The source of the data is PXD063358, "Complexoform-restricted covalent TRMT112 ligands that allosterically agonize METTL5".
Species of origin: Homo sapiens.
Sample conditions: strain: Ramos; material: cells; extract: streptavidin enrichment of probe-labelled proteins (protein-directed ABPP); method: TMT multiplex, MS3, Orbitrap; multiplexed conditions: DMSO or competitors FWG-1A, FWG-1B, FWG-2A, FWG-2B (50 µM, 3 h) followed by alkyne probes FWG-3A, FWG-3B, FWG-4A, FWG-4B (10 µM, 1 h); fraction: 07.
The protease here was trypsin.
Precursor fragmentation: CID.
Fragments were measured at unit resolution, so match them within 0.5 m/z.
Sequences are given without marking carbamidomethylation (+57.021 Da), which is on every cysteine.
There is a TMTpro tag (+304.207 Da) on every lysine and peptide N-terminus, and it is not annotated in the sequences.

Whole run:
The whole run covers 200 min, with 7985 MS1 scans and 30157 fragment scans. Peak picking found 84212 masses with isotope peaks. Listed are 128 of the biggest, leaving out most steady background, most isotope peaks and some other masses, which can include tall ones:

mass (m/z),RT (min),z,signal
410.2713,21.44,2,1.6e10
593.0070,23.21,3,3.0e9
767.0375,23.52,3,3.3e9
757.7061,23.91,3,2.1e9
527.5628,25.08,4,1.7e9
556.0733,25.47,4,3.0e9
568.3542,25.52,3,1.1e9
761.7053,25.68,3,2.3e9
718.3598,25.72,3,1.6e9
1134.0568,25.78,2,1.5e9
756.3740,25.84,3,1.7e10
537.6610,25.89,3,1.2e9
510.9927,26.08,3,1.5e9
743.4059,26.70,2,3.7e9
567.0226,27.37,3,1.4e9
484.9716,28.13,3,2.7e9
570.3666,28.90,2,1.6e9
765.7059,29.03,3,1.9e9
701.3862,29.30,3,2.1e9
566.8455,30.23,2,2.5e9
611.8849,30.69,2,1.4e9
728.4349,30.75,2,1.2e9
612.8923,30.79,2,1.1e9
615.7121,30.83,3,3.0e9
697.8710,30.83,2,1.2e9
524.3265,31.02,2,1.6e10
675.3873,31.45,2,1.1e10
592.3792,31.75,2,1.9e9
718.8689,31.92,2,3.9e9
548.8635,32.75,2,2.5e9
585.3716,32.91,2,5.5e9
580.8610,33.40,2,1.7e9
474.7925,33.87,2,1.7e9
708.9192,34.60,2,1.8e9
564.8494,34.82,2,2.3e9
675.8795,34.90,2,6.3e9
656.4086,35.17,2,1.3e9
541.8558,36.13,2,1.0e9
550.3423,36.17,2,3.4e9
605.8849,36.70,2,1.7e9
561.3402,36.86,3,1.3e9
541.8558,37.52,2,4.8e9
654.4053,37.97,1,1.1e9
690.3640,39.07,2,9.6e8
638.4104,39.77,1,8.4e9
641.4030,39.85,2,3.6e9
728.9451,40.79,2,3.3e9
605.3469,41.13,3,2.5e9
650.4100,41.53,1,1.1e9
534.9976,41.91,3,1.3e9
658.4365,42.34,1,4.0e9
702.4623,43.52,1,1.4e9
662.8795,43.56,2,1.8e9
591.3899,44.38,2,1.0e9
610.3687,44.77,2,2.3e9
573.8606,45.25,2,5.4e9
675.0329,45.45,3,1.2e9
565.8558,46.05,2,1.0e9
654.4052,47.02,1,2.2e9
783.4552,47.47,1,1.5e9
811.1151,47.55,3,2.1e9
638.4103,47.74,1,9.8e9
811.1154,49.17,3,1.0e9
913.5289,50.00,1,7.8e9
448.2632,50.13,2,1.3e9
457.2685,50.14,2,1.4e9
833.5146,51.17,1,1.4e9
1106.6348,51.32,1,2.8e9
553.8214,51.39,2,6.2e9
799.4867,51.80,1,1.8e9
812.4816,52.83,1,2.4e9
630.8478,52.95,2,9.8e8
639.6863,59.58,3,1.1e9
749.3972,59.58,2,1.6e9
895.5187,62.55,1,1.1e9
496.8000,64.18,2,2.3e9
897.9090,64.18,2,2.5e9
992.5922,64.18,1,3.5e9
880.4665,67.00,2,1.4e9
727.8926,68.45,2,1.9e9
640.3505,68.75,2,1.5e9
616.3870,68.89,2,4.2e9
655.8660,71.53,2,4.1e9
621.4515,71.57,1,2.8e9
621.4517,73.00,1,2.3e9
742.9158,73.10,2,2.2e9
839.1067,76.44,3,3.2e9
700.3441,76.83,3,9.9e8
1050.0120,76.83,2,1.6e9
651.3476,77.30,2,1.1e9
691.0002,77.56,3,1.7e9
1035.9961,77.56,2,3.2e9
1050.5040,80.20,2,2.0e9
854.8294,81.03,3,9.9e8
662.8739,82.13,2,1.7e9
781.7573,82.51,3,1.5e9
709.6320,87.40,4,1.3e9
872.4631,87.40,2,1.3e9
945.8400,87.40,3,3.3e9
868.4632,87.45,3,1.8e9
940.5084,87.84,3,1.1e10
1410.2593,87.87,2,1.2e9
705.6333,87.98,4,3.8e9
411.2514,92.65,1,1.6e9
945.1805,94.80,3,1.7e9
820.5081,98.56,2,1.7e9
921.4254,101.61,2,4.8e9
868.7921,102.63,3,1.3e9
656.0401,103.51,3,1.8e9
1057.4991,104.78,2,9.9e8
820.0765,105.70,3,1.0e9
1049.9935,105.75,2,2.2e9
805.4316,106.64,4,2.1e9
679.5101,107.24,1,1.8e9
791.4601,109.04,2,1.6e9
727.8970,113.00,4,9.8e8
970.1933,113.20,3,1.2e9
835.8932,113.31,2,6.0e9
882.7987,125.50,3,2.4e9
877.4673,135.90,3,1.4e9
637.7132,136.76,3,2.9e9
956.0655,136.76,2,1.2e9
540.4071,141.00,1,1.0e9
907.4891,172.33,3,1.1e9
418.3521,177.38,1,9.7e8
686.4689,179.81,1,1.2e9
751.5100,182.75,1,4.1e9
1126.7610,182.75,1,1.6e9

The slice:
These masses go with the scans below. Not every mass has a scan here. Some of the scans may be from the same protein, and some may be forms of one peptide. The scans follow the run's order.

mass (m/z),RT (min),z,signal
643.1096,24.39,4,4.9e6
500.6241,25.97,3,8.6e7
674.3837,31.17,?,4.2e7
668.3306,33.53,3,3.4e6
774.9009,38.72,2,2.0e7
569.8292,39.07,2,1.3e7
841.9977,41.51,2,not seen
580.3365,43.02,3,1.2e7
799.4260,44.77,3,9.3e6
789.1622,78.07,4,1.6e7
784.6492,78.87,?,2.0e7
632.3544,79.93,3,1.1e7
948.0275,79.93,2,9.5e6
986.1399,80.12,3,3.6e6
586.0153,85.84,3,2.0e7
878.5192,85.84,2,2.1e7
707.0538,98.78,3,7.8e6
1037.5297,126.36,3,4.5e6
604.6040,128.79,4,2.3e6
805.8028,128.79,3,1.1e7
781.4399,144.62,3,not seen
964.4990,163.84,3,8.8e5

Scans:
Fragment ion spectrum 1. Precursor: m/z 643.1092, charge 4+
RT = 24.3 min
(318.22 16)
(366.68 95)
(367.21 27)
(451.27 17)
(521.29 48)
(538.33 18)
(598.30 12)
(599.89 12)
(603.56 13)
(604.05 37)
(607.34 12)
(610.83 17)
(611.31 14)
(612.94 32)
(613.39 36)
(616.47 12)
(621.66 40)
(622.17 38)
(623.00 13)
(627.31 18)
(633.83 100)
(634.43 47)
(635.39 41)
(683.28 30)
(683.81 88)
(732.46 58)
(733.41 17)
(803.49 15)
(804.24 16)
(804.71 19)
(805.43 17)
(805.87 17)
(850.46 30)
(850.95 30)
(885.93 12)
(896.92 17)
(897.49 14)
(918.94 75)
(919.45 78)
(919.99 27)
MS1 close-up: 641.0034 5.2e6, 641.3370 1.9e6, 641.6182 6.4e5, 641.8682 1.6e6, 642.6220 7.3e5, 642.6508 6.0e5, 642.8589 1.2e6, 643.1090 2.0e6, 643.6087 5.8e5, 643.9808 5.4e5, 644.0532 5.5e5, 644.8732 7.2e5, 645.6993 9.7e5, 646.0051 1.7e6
Match: SEPPAPRPGPPPGTGHPPSK picked at isotope +1
Confidence: fairly high
Not ruled out: none
Identified fragments:
451.27	y1
538.33	y2
318.22	y3²⁺
732.46	y4
366.68	y4²⁺
521.29	b2
850.95	b15²⁺
919.45	b16²⁺
733.41	y4 iso1

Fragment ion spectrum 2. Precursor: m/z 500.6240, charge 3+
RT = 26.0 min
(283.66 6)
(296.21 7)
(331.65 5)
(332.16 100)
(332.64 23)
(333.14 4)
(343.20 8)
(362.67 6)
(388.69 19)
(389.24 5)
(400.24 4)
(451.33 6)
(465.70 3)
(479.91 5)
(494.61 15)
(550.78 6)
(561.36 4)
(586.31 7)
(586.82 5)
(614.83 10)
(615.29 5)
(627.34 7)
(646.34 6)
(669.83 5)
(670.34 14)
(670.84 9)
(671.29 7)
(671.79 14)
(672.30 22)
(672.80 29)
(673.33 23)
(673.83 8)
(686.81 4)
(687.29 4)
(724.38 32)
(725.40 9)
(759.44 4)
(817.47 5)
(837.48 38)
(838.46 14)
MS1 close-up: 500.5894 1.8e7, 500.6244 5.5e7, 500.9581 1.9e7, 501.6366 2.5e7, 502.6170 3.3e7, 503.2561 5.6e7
Match: RSDLPGGLAGPR
Confidence: high
Not ruled out: none
Identified fragments:
400.24	y4
627.34	y7
724.38	y8
362.67	y8²⁺
837.48	y9
332.16	b3²⁺
388.69	b4²⁺
465.70	b6²⁺
550.78	b8²⁺
586.31	b9²⁺
614.83	b10²⁺
646.34	b3-NH3
759.44	b4-NH3
725.40	y8 iso1
838.46	y9 iso1

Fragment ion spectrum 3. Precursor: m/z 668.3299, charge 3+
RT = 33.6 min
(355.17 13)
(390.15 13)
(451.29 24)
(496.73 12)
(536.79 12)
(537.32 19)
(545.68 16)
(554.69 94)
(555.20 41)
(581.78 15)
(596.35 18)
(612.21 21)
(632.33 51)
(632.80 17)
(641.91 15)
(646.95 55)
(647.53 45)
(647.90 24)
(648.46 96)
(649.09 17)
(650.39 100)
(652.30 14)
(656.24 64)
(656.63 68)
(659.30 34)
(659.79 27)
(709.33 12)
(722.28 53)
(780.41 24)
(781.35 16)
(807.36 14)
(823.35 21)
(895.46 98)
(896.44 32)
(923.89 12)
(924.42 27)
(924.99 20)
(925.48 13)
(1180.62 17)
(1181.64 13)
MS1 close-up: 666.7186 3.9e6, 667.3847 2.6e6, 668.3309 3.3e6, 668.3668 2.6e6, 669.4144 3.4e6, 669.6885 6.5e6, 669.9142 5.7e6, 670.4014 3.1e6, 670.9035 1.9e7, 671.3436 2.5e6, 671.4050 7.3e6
Match: AYGLADPSTTGQM[+15.9949]SGAR
Confidence: high
Not ruled out: none
Identified fragments:
390.15	y4
537.32	y5
722.28	y7
823.35	y8
924.42	y9
554.69	y11²⁺
612.21	y12²⁺
647.53	y13²⁺
596.35	b3
709.33	b4
355.17	b4²⁺
780.41	b5
895.46	b6
1180.62	b9
807.36	b13²⁺
581.78	b9-H2O²⁺
632.33	b10-H2O²⁺
896.44	b6 iso1
1181.64	b9 iso1

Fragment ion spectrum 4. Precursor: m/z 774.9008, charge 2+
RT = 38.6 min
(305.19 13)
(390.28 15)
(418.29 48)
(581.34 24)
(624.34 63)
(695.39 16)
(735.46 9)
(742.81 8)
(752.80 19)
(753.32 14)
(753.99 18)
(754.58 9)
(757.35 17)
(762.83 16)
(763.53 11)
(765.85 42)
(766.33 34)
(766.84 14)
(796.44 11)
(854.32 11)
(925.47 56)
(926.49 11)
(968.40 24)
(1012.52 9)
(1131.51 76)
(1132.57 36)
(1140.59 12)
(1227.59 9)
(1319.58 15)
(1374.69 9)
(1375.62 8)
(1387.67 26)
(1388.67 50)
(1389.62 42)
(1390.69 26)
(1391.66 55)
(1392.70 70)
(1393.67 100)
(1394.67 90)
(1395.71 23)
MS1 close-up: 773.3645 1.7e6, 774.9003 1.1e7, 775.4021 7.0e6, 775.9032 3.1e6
Match: LYNTESQSFR
Confidence: high
Not ruled out: none
Identified fragments:
624.34	y5
753.32	y6
854.32	y7
968.40	y8
1131.51	y9
418.29	b1
581.34	b2
695.39	b3
796.44	b4
925.47	b5
1012.52	b6
1140.59	b7
1227.59	b8
1374.69	b9
305.19	y2-NH3
390.28	a1
765.85	prec-H2O²⁺
926.49	b5 iso1
1132.57	y9 iso1
1375.62	b9 iso1

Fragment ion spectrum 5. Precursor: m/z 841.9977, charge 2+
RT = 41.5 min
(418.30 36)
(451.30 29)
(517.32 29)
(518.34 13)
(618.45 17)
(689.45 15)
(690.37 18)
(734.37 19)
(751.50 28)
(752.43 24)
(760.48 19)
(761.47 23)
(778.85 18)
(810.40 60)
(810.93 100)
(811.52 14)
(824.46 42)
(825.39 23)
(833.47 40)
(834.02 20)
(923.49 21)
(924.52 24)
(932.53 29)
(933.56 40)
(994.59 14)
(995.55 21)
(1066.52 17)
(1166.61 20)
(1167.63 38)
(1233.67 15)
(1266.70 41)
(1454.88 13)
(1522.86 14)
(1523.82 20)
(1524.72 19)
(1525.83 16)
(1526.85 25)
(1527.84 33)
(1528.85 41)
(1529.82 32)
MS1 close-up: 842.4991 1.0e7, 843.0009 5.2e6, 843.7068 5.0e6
Match: LVTAAGDQTAK
Confidence: high
Not ruled out: none
Identified fragments:
451.30	y1
751.50	y4
923.49	y6
994.59	y7
1166.61	y9
418.30	b1
517.32	b2
618.45	b3
689.45	b4
760.48	b5
932.53	b7
734.37	y4-NH3
833.47	prec-H2O²⁺
518.34	b2 iso1

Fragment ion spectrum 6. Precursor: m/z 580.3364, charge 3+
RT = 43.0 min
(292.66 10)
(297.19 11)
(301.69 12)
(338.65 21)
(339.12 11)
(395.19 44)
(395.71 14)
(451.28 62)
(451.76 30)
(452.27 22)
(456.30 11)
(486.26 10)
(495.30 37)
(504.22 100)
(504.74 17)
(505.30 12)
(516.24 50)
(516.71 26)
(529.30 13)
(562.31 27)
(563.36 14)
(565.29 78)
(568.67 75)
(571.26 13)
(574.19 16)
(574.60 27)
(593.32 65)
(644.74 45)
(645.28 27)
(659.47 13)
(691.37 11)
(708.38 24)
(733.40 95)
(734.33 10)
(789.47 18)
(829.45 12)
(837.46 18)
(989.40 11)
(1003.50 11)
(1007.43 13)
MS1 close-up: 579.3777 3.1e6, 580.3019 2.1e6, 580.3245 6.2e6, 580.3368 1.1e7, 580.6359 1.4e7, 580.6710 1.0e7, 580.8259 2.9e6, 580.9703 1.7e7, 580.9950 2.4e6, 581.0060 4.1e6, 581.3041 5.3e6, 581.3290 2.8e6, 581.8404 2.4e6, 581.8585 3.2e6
Match: SHFLLEQEK
Confidence: high
Not ruled out: none
Identified fragments:
451.28	y1
708.38	y3
837.46	y4
529.30	b2
338.65	b3²⁺
789.47	b4
395.19	b4²⁺
451.76	b5²⁺
516.24	b6²⁺
644.74	b8²⁺
562.31	y2-H2O
691.37	y3-NH3
574.60	prec-H2O³⁺

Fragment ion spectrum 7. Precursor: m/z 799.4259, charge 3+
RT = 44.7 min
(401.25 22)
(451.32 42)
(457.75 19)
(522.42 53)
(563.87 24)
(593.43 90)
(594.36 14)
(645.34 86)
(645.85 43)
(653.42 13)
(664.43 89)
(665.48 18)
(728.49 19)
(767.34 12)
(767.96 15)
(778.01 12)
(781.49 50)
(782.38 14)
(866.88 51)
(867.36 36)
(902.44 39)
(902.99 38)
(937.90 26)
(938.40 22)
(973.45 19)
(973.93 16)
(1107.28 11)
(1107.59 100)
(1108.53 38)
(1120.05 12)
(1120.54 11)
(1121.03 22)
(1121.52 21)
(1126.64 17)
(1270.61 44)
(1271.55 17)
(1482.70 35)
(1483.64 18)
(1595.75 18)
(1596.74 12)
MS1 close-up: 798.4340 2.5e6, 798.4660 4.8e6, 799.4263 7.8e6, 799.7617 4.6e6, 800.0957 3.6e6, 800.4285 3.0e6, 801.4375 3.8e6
Match: IQNSSGTDYPDIHAAAK
Confidence: high
Not ruled out: none
Identified fragments:
451.32	y1
522.42	y2
593.43	y3
664.43	y4
401.25	y5²⁺
457.75	y6²⁺
1126.64	y8
563.87	y8²⁺
645.34	y9²⁺
1107.59	b8
1270.61	b9
1482.70	b11
1595.75	b12
866.88	b13²⁺
902.44	b14²⁺
937.90	b15²⁺
973.45	b16²⁺
594.36	y3 iso1
665.48	y4 iso1
1108.53	b8 iso1
1271.55	b9 iso1
1483.64	b11 iso1
1596.74	b12 iso1

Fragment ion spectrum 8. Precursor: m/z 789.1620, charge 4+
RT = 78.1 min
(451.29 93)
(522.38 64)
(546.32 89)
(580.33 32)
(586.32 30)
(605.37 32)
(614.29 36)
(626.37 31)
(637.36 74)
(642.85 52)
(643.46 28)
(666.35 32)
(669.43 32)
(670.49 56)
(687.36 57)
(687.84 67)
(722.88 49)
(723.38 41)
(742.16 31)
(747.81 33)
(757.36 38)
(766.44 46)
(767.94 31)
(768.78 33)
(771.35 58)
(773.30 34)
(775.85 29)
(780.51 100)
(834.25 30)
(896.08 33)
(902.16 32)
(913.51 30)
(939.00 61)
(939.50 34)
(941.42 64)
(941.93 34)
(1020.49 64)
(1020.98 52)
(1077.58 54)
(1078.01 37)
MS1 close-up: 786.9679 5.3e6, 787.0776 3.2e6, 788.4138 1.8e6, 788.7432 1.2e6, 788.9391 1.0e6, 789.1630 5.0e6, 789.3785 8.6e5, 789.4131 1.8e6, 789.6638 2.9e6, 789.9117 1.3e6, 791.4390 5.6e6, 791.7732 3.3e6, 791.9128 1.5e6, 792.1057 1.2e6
Match: LQPTWNDLGDKYNSM[+15.9949]EDAK
Confidence: high
Not ruled out: none
Identified fragments:
451.29	y1
522.38	y2
637.36	y3
766.44	y4
941.42	y11²⁺
546.32	b2
643.46	b3
722.88	b10²⁺
939.00	b11²⁺
1020.49	b12²⁺
1077.58	b13²⁺

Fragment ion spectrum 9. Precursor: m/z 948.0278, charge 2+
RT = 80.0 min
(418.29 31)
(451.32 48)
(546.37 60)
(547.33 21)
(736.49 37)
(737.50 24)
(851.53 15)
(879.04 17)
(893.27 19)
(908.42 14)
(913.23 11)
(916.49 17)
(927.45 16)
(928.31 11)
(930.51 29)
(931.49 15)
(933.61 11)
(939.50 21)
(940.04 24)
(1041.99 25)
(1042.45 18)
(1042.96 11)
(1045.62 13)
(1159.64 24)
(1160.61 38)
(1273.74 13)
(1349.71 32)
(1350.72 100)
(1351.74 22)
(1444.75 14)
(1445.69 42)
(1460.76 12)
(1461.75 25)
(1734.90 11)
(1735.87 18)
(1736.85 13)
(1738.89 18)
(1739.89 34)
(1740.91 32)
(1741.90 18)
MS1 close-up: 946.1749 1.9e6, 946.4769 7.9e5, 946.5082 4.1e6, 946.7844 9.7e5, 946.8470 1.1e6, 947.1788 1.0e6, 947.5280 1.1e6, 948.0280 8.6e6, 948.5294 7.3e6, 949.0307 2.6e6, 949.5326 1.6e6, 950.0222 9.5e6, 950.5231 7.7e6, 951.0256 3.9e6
Match: LQPTWNDLGDK
Confidence: high
Not ruled out: none
Identified fragments:
451.32	y1
736.49	y4
851.53	y5
1349.71	y9
418.29	b1
546.37	b2
930.51	b5
1159.64	b7
1444.75	b10
1460.76	y10-NH3
547.33	b2 iso1
931.49	b5 iso1

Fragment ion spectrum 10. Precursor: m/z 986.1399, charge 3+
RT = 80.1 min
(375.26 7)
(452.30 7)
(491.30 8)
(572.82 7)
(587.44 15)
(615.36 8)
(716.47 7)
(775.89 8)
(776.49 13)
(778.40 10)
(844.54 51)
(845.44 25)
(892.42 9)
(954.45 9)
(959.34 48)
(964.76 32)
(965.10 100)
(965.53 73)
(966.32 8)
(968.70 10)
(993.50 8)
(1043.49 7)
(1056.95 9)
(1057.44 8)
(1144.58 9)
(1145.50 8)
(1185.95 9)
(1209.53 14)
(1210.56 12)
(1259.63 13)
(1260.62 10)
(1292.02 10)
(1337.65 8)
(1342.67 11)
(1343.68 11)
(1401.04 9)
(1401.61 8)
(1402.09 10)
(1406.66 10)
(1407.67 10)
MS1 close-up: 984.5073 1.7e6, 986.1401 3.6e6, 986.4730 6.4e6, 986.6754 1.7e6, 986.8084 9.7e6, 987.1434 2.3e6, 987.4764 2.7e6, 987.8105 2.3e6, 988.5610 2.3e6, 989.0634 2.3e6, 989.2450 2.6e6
Match: FYYNTSEQNVM[+15.9949]DYHGAEIVSLR
Confidence: high
Not ruled out: none
Identified fragments:
375.26	y3
587.44	y5
716.47	y6
844.54	y8
491.30	y9²⁺
1144.58	y10
572.82	y10²⁺
1259.63	y11
1406.66	y12
452.30	b1
615.36	b2
778.40	b3
892.42	b4
993.50	b5
1209.53	b7
1337.65	b8
1056.95	b14²⁺
1185.95	b17²⁺
1292.02	b19²⁺
965.53	a5
845.44	y8 iso1
1145.50	y10 iso1
1210.56	b7 iso1
1260.62	y11 iso1
1407.67	y12 iso1

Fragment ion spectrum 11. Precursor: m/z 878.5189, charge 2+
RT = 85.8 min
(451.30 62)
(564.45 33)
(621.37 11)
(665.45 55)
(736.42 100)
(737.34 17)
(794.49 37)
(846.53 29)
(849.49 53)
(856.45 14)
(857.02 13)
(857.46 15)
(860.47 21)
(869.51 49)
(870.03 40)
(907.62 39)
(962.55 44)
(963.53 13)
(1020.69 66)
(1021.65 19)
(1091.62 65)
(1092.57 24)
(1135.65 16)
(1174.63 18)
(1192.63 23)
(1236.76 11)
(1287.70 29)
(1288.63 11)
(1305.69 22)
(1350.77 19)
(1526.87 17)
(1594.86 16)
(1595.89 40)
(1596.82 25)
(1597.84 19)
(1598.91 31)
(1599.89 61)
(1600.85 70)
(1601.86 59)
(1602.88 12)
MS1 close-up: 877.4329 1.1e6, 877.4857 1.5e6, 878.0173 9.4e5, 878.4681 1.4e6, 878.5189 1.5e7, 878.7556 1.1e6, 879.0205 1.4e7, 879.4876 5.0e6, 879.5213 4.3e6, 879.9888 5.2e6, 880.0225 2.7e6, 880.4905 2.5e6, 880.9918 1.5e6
Match: TNTDILETLK
Confidence: high
Not ruled out: none
Identified fragments:
451.30	y1
564.45	y2
665.45	y3
794.49	y4
907.62	y5
1020.69	y6
1135.65	y7
1236.76	y8
1350.77	y9
621.37	b3
736.42	b4
849.49	b5
962.55	b6
1091.62	b7
1192.63	b8
1305.69	b9
1174.63	b8-H2O
1287.70	b9-H2O
869.51	prec-H2O²⁺
737.34	b4 iso1
963.53	b6 iso1
1021.65	y6 iso1
1092.57	b7 iso1
1288.63	b9-H2O iso1

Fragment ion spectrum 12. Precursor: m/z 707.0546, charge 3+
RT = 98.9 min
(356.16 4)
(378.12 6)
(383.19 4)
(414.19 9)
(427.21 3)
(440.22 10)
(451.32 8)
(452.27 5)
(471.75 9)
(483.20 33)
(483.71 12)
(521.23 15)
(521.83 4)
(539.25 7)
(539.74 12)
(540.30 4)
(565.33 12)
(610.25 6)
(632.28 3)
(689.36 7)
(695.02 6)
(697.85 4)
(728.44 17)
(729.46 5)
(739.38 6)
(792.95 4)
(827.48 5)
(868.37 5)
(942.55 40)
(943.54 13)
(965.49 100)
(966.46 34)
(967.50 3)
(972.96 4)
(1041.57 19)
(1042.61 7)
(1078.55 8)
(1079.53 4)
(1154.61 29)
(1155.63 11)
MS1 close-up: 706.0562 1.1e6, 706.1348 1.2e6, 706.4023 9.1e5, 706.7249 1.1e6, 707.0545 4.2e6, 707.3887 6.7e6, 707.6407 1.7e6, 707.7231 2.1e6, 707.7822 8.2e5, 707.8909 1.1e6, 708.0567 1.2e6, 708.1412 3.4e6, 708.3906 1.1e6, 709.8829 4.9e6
Match: FIYVDVLPEEAVGHAR
Confidence: high
Not ruled out: none
Identified fragments:
383.19	y3
440.22	y4
539.25	y5
610.25	y6
739.38	y7
868.37	y8
965.49	y9
483.20	y9²⁺
1078.55	y10
539.74	y10²⁺
565.33	b2
728.44	b3
827.48	b4
414.19	b4²⁺
942.55	b5
471.75	b5²⁺
1041.57	b6
1154.61	b7
972.96	b15²⁺
521.23	y5-H2O
729.46	b3 iso1
943.54	b5 iso1
966.46	y9 iso1
1042.61	b6 iso1
1079.53	y10 iso1
1155.63	b7 iso1

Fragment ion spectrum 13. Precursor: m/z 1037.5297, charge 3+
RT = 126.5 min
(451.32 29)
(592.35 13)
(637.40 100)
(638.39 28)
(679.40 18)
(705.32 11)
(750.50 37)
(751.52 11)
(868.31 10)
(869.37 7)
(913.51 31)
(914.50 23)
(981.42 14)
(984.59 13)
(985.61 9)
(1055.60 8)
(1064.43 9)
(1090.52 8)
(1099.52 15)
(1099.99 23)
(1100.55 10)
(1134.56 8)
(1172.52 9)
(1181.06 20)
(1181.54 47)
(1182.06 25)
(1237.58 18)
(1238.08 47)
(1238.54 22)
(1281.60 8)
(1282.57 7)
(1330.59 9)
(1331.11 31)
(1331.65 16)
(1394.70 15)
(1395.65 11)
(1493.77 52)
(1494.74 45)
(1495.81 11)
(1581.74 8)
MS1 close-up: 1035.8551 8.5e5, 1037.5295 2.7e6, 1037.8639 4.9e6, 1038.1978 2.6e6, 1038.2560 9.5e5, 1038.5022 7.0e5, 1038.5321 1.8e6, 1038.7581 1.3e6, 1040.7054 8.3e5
Match: SSLSPDDQFLVSGSSDEAAYIWK
Confidence: high
Not ruled out: none
Identified fragments:
451.32	y1
637.40	y2
750.50	y3
913.51	y4
984.59	y5
1055.60	y6
592.35	b3
679.40	b4
1134.56	b8
1281.60	b9
1394.70	b10
1493.77	b11
1064.43	b18²⁺
1099.99	b19²⁺
1181.54	b20²⁺
1238.08	b21²⁺
1331.11	b22²⁺
1090.52	b19-H2O²⁺
1172.52	b20-H2O²⁺ or b20-NH3²⁺
638.39	y2 iso1
751.52	y3 iso1
914.50	y4 iso1
985.61	y5 iso1
1282.57	b9 iso1
1395.65	b10 iso1
1494.74	b11 iso1

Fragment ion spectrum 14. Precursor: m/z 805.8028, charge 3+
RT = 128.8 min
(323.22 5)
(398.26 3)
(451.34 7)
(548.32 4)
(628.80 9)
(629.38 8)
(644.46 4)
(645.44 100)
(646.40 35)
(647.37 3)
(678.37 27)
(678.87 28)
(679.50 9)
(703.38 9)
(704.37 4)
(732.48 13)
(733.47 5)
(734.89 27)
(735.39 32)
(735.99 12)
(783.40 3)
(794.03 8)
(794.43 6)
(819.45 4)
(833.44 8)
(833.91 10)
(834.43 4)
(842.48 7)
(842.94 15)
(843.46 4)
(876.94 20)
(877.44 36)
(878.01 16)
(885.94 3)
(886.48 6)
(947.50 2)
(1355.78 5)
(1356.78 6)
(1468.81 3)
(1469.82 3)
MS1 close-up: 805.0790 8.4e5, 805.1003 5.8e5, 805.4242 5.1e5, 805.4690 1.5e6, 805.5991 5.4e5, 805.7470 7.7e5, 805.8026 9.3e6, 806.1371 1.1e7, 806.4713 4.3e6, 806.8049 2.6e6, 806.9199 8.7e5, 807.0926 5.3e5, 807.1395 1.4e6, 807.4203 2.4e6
Match: GLDIPEVDLVIQSSPPK
Confidence: high
Not ruled out: none
Identified fragments:
451.34	y1
548.32	y2
645.44	y3
323.22	y3²⁺
732.48	y4
819.45	y5
947.50	y6
703.38	b4
628.80	b9²⁺
1355.78	b10
678.87	b10²⁺
1468.81	b11
735.39	b11²⁺
842.94	b13²⁺
885.94	b14²⁺
833.44	b13-H2O²⁺
877.44	b14-H2O²⁺
646.40	y3 iso1
704.37	b4 iso1
733.47	y4 iso1
1469.82	b11 iso1

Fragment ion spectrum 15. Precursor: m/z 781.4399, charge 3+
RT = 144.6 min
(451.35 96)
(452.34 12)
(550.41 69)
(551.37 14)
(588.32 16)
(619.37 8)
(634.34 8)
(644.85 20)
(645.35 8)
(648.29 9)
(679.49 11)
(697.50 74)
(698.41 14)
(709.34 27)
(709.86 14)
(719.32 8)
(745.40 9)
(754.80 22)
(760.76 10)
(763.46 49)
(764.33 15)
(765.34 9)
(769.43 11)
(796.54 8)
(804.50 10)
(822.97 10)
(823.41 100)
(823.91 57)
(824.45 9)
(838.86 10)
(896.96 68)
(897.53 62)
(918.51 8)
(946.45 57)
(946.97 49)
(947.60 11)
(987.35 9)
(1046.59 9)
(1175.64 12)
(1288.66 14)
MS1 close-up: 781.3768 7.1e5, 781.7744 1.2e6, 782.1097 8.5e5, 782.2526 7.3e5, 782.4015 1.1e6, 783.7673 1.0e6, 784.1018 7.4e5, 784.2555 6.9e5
Match: SLEGLNQELEEVFVK
Confidence: high
Not ruled out: none
Identified fragments:
451.35	y1
550.41	y2
697.50	y3
796.54	y4
634.34	b3
804.50	b5
918.51	b6
1046.59	b7
1175.64	b8
588.32	b8²⁺
1288.66	b9
644.85	b9²⁺
709.34	b10²⁺
823.41	b12²⁺
896.96	b13²⁺
946.45	b14²⁺
679.49	y3-H2O
452.34	y1 iso1
551.37	y2 iso1
698.41	y3 iso1

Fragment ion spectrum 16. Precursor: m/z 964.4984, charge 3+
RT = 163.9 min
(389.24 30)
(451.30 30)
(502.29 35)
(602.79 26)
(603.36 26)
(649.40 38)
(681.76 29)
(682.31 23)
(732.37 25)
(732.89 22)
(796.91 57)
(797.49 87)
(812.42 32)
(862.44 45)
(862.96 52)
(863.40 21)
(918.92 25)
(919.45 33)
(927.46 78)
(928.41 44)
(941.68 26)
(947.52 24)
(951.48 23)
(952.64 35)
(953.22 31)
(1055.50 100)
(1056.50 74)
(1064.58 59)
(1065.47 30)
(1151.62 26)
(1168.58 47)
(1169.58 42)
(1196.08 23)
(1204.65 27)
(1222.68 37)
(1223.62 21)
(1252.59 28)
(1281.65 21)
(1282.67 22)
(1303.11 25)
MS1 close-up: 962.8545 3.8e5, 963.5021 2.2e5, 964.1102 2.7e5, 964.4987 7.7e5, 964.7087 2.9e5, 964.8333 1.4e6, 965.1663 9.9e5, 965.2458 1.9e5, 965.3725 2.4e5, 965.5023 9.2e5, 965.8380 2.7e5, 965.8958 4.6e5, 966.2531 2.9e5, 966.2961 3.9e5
Match: TISESELSASATELLQDYM[+15.9949]LTLR
Confidence: high
Not ruled out: none
Identified fragments:
389.24	y3
502.29	y4
649.40	y5
812.42	y6
927.46	y7
1055.50	y8
1168.58	y9
1281.65	y10
951.48	b6
1064.58	b7
1151.62	b8
1222.68	b9
862.44	b14²⁺
919.45	b15²⁺
1196.08	b19²⁺
1252.59	b20²⁺
1303.11	b21²⁺
1204.65	b9-H2O
681.76	b11-H2O²⁺
732.37	b12-H2O²⁺
796.91	b13-H2O²⁺
928.41	y7 iso1
1056.50	y8 iso1
1065.47	b7 iso1
1169.58	y9 iso1
1223.62	b9 iso1

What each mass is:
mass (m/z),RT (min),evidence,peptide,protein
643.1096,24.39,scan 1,SEPPAPRPGPPPGTGHPPSK picked at isotope +1,ATRIP
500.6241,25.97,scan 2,RSDLPGGLAGPR,MEF2B
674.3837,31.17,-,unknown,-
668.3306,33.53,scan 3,AYGLADPSTTGQM[+15.9949]SGAR,NCOA3
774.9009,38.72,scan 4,LYNTESQSFR,DTL
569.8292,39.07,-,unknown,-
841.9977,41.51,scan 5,LVTAAGDQTAK,DTL
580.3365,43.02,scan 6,SHFLLEQEK,ATRIP
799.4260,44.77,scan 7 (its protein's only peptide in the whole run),IQNSSGTDYPDIHAAAK,KNTC1 (rests on one peptide)
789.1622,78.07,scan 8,LQPTWNDLGDKYNSM[+15.9949]EDAK,TXNDC5
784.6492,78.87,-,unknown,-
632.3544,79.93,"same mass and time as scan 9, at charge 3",LQPTWNDLGDK,TXNDC5
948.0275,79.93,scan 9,LQPTWNDLGDK,TXNDC5
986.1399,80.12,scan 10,FYYNTSEQNVM[+15.9949]DYHGAEIVSLR,C3orf38
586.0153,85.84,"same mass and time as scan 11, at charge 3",TNTDILETLK,MEF2B
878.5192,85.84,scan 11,TNTDILETLK,MEF2B
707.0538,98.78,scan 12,FIYVDVLPEEAVGHAR,SASH3
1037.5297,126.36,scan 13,SSLSPDDQFLVSGSSDEAAYIWK,DTL
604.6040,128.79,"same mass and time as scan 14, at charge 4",GLDIPEVDLVIQSSPPK,DDX21
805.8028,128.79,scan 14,GLDIPEVDLVIQSSPPK,DDX21
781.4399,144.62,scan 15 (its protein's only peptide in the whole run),SLEGLNQELEEVFVK,FAM117A (rests on one peptide)
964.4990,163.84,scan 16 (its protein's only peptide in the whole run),TISESELSASATELLQDYM[+15.9949]LTLR,CCM2 (rests on one peptide)

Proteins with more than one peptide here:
- Scans 1 and 6: 2 peptides of ATR-interacting protein (ATRIP, Q8WXE1). These scans cover residues 13-32 and 162-170 of its 791 residues.
- Scans 2 and 11: 2 peptides of Myocyte-specific enhancer factor 2B (MEF2B, Q02080). These scans cover residues 80-89 and 208-219 of its 365 residues.
- Scans 4, 5 and 13: 3 peptides of Denticleless protein homolog (DTL, Q9NZJ0). These scans cover residues 78-87, 113-123 and 323-345 of its 730 residues.
- Scans 8 and 9: 2 peptides of Thioredoxin domain-containing protein 5 (TXNDC5, Q8NBS9). These scans cover residues 95-113 of its 432 residues.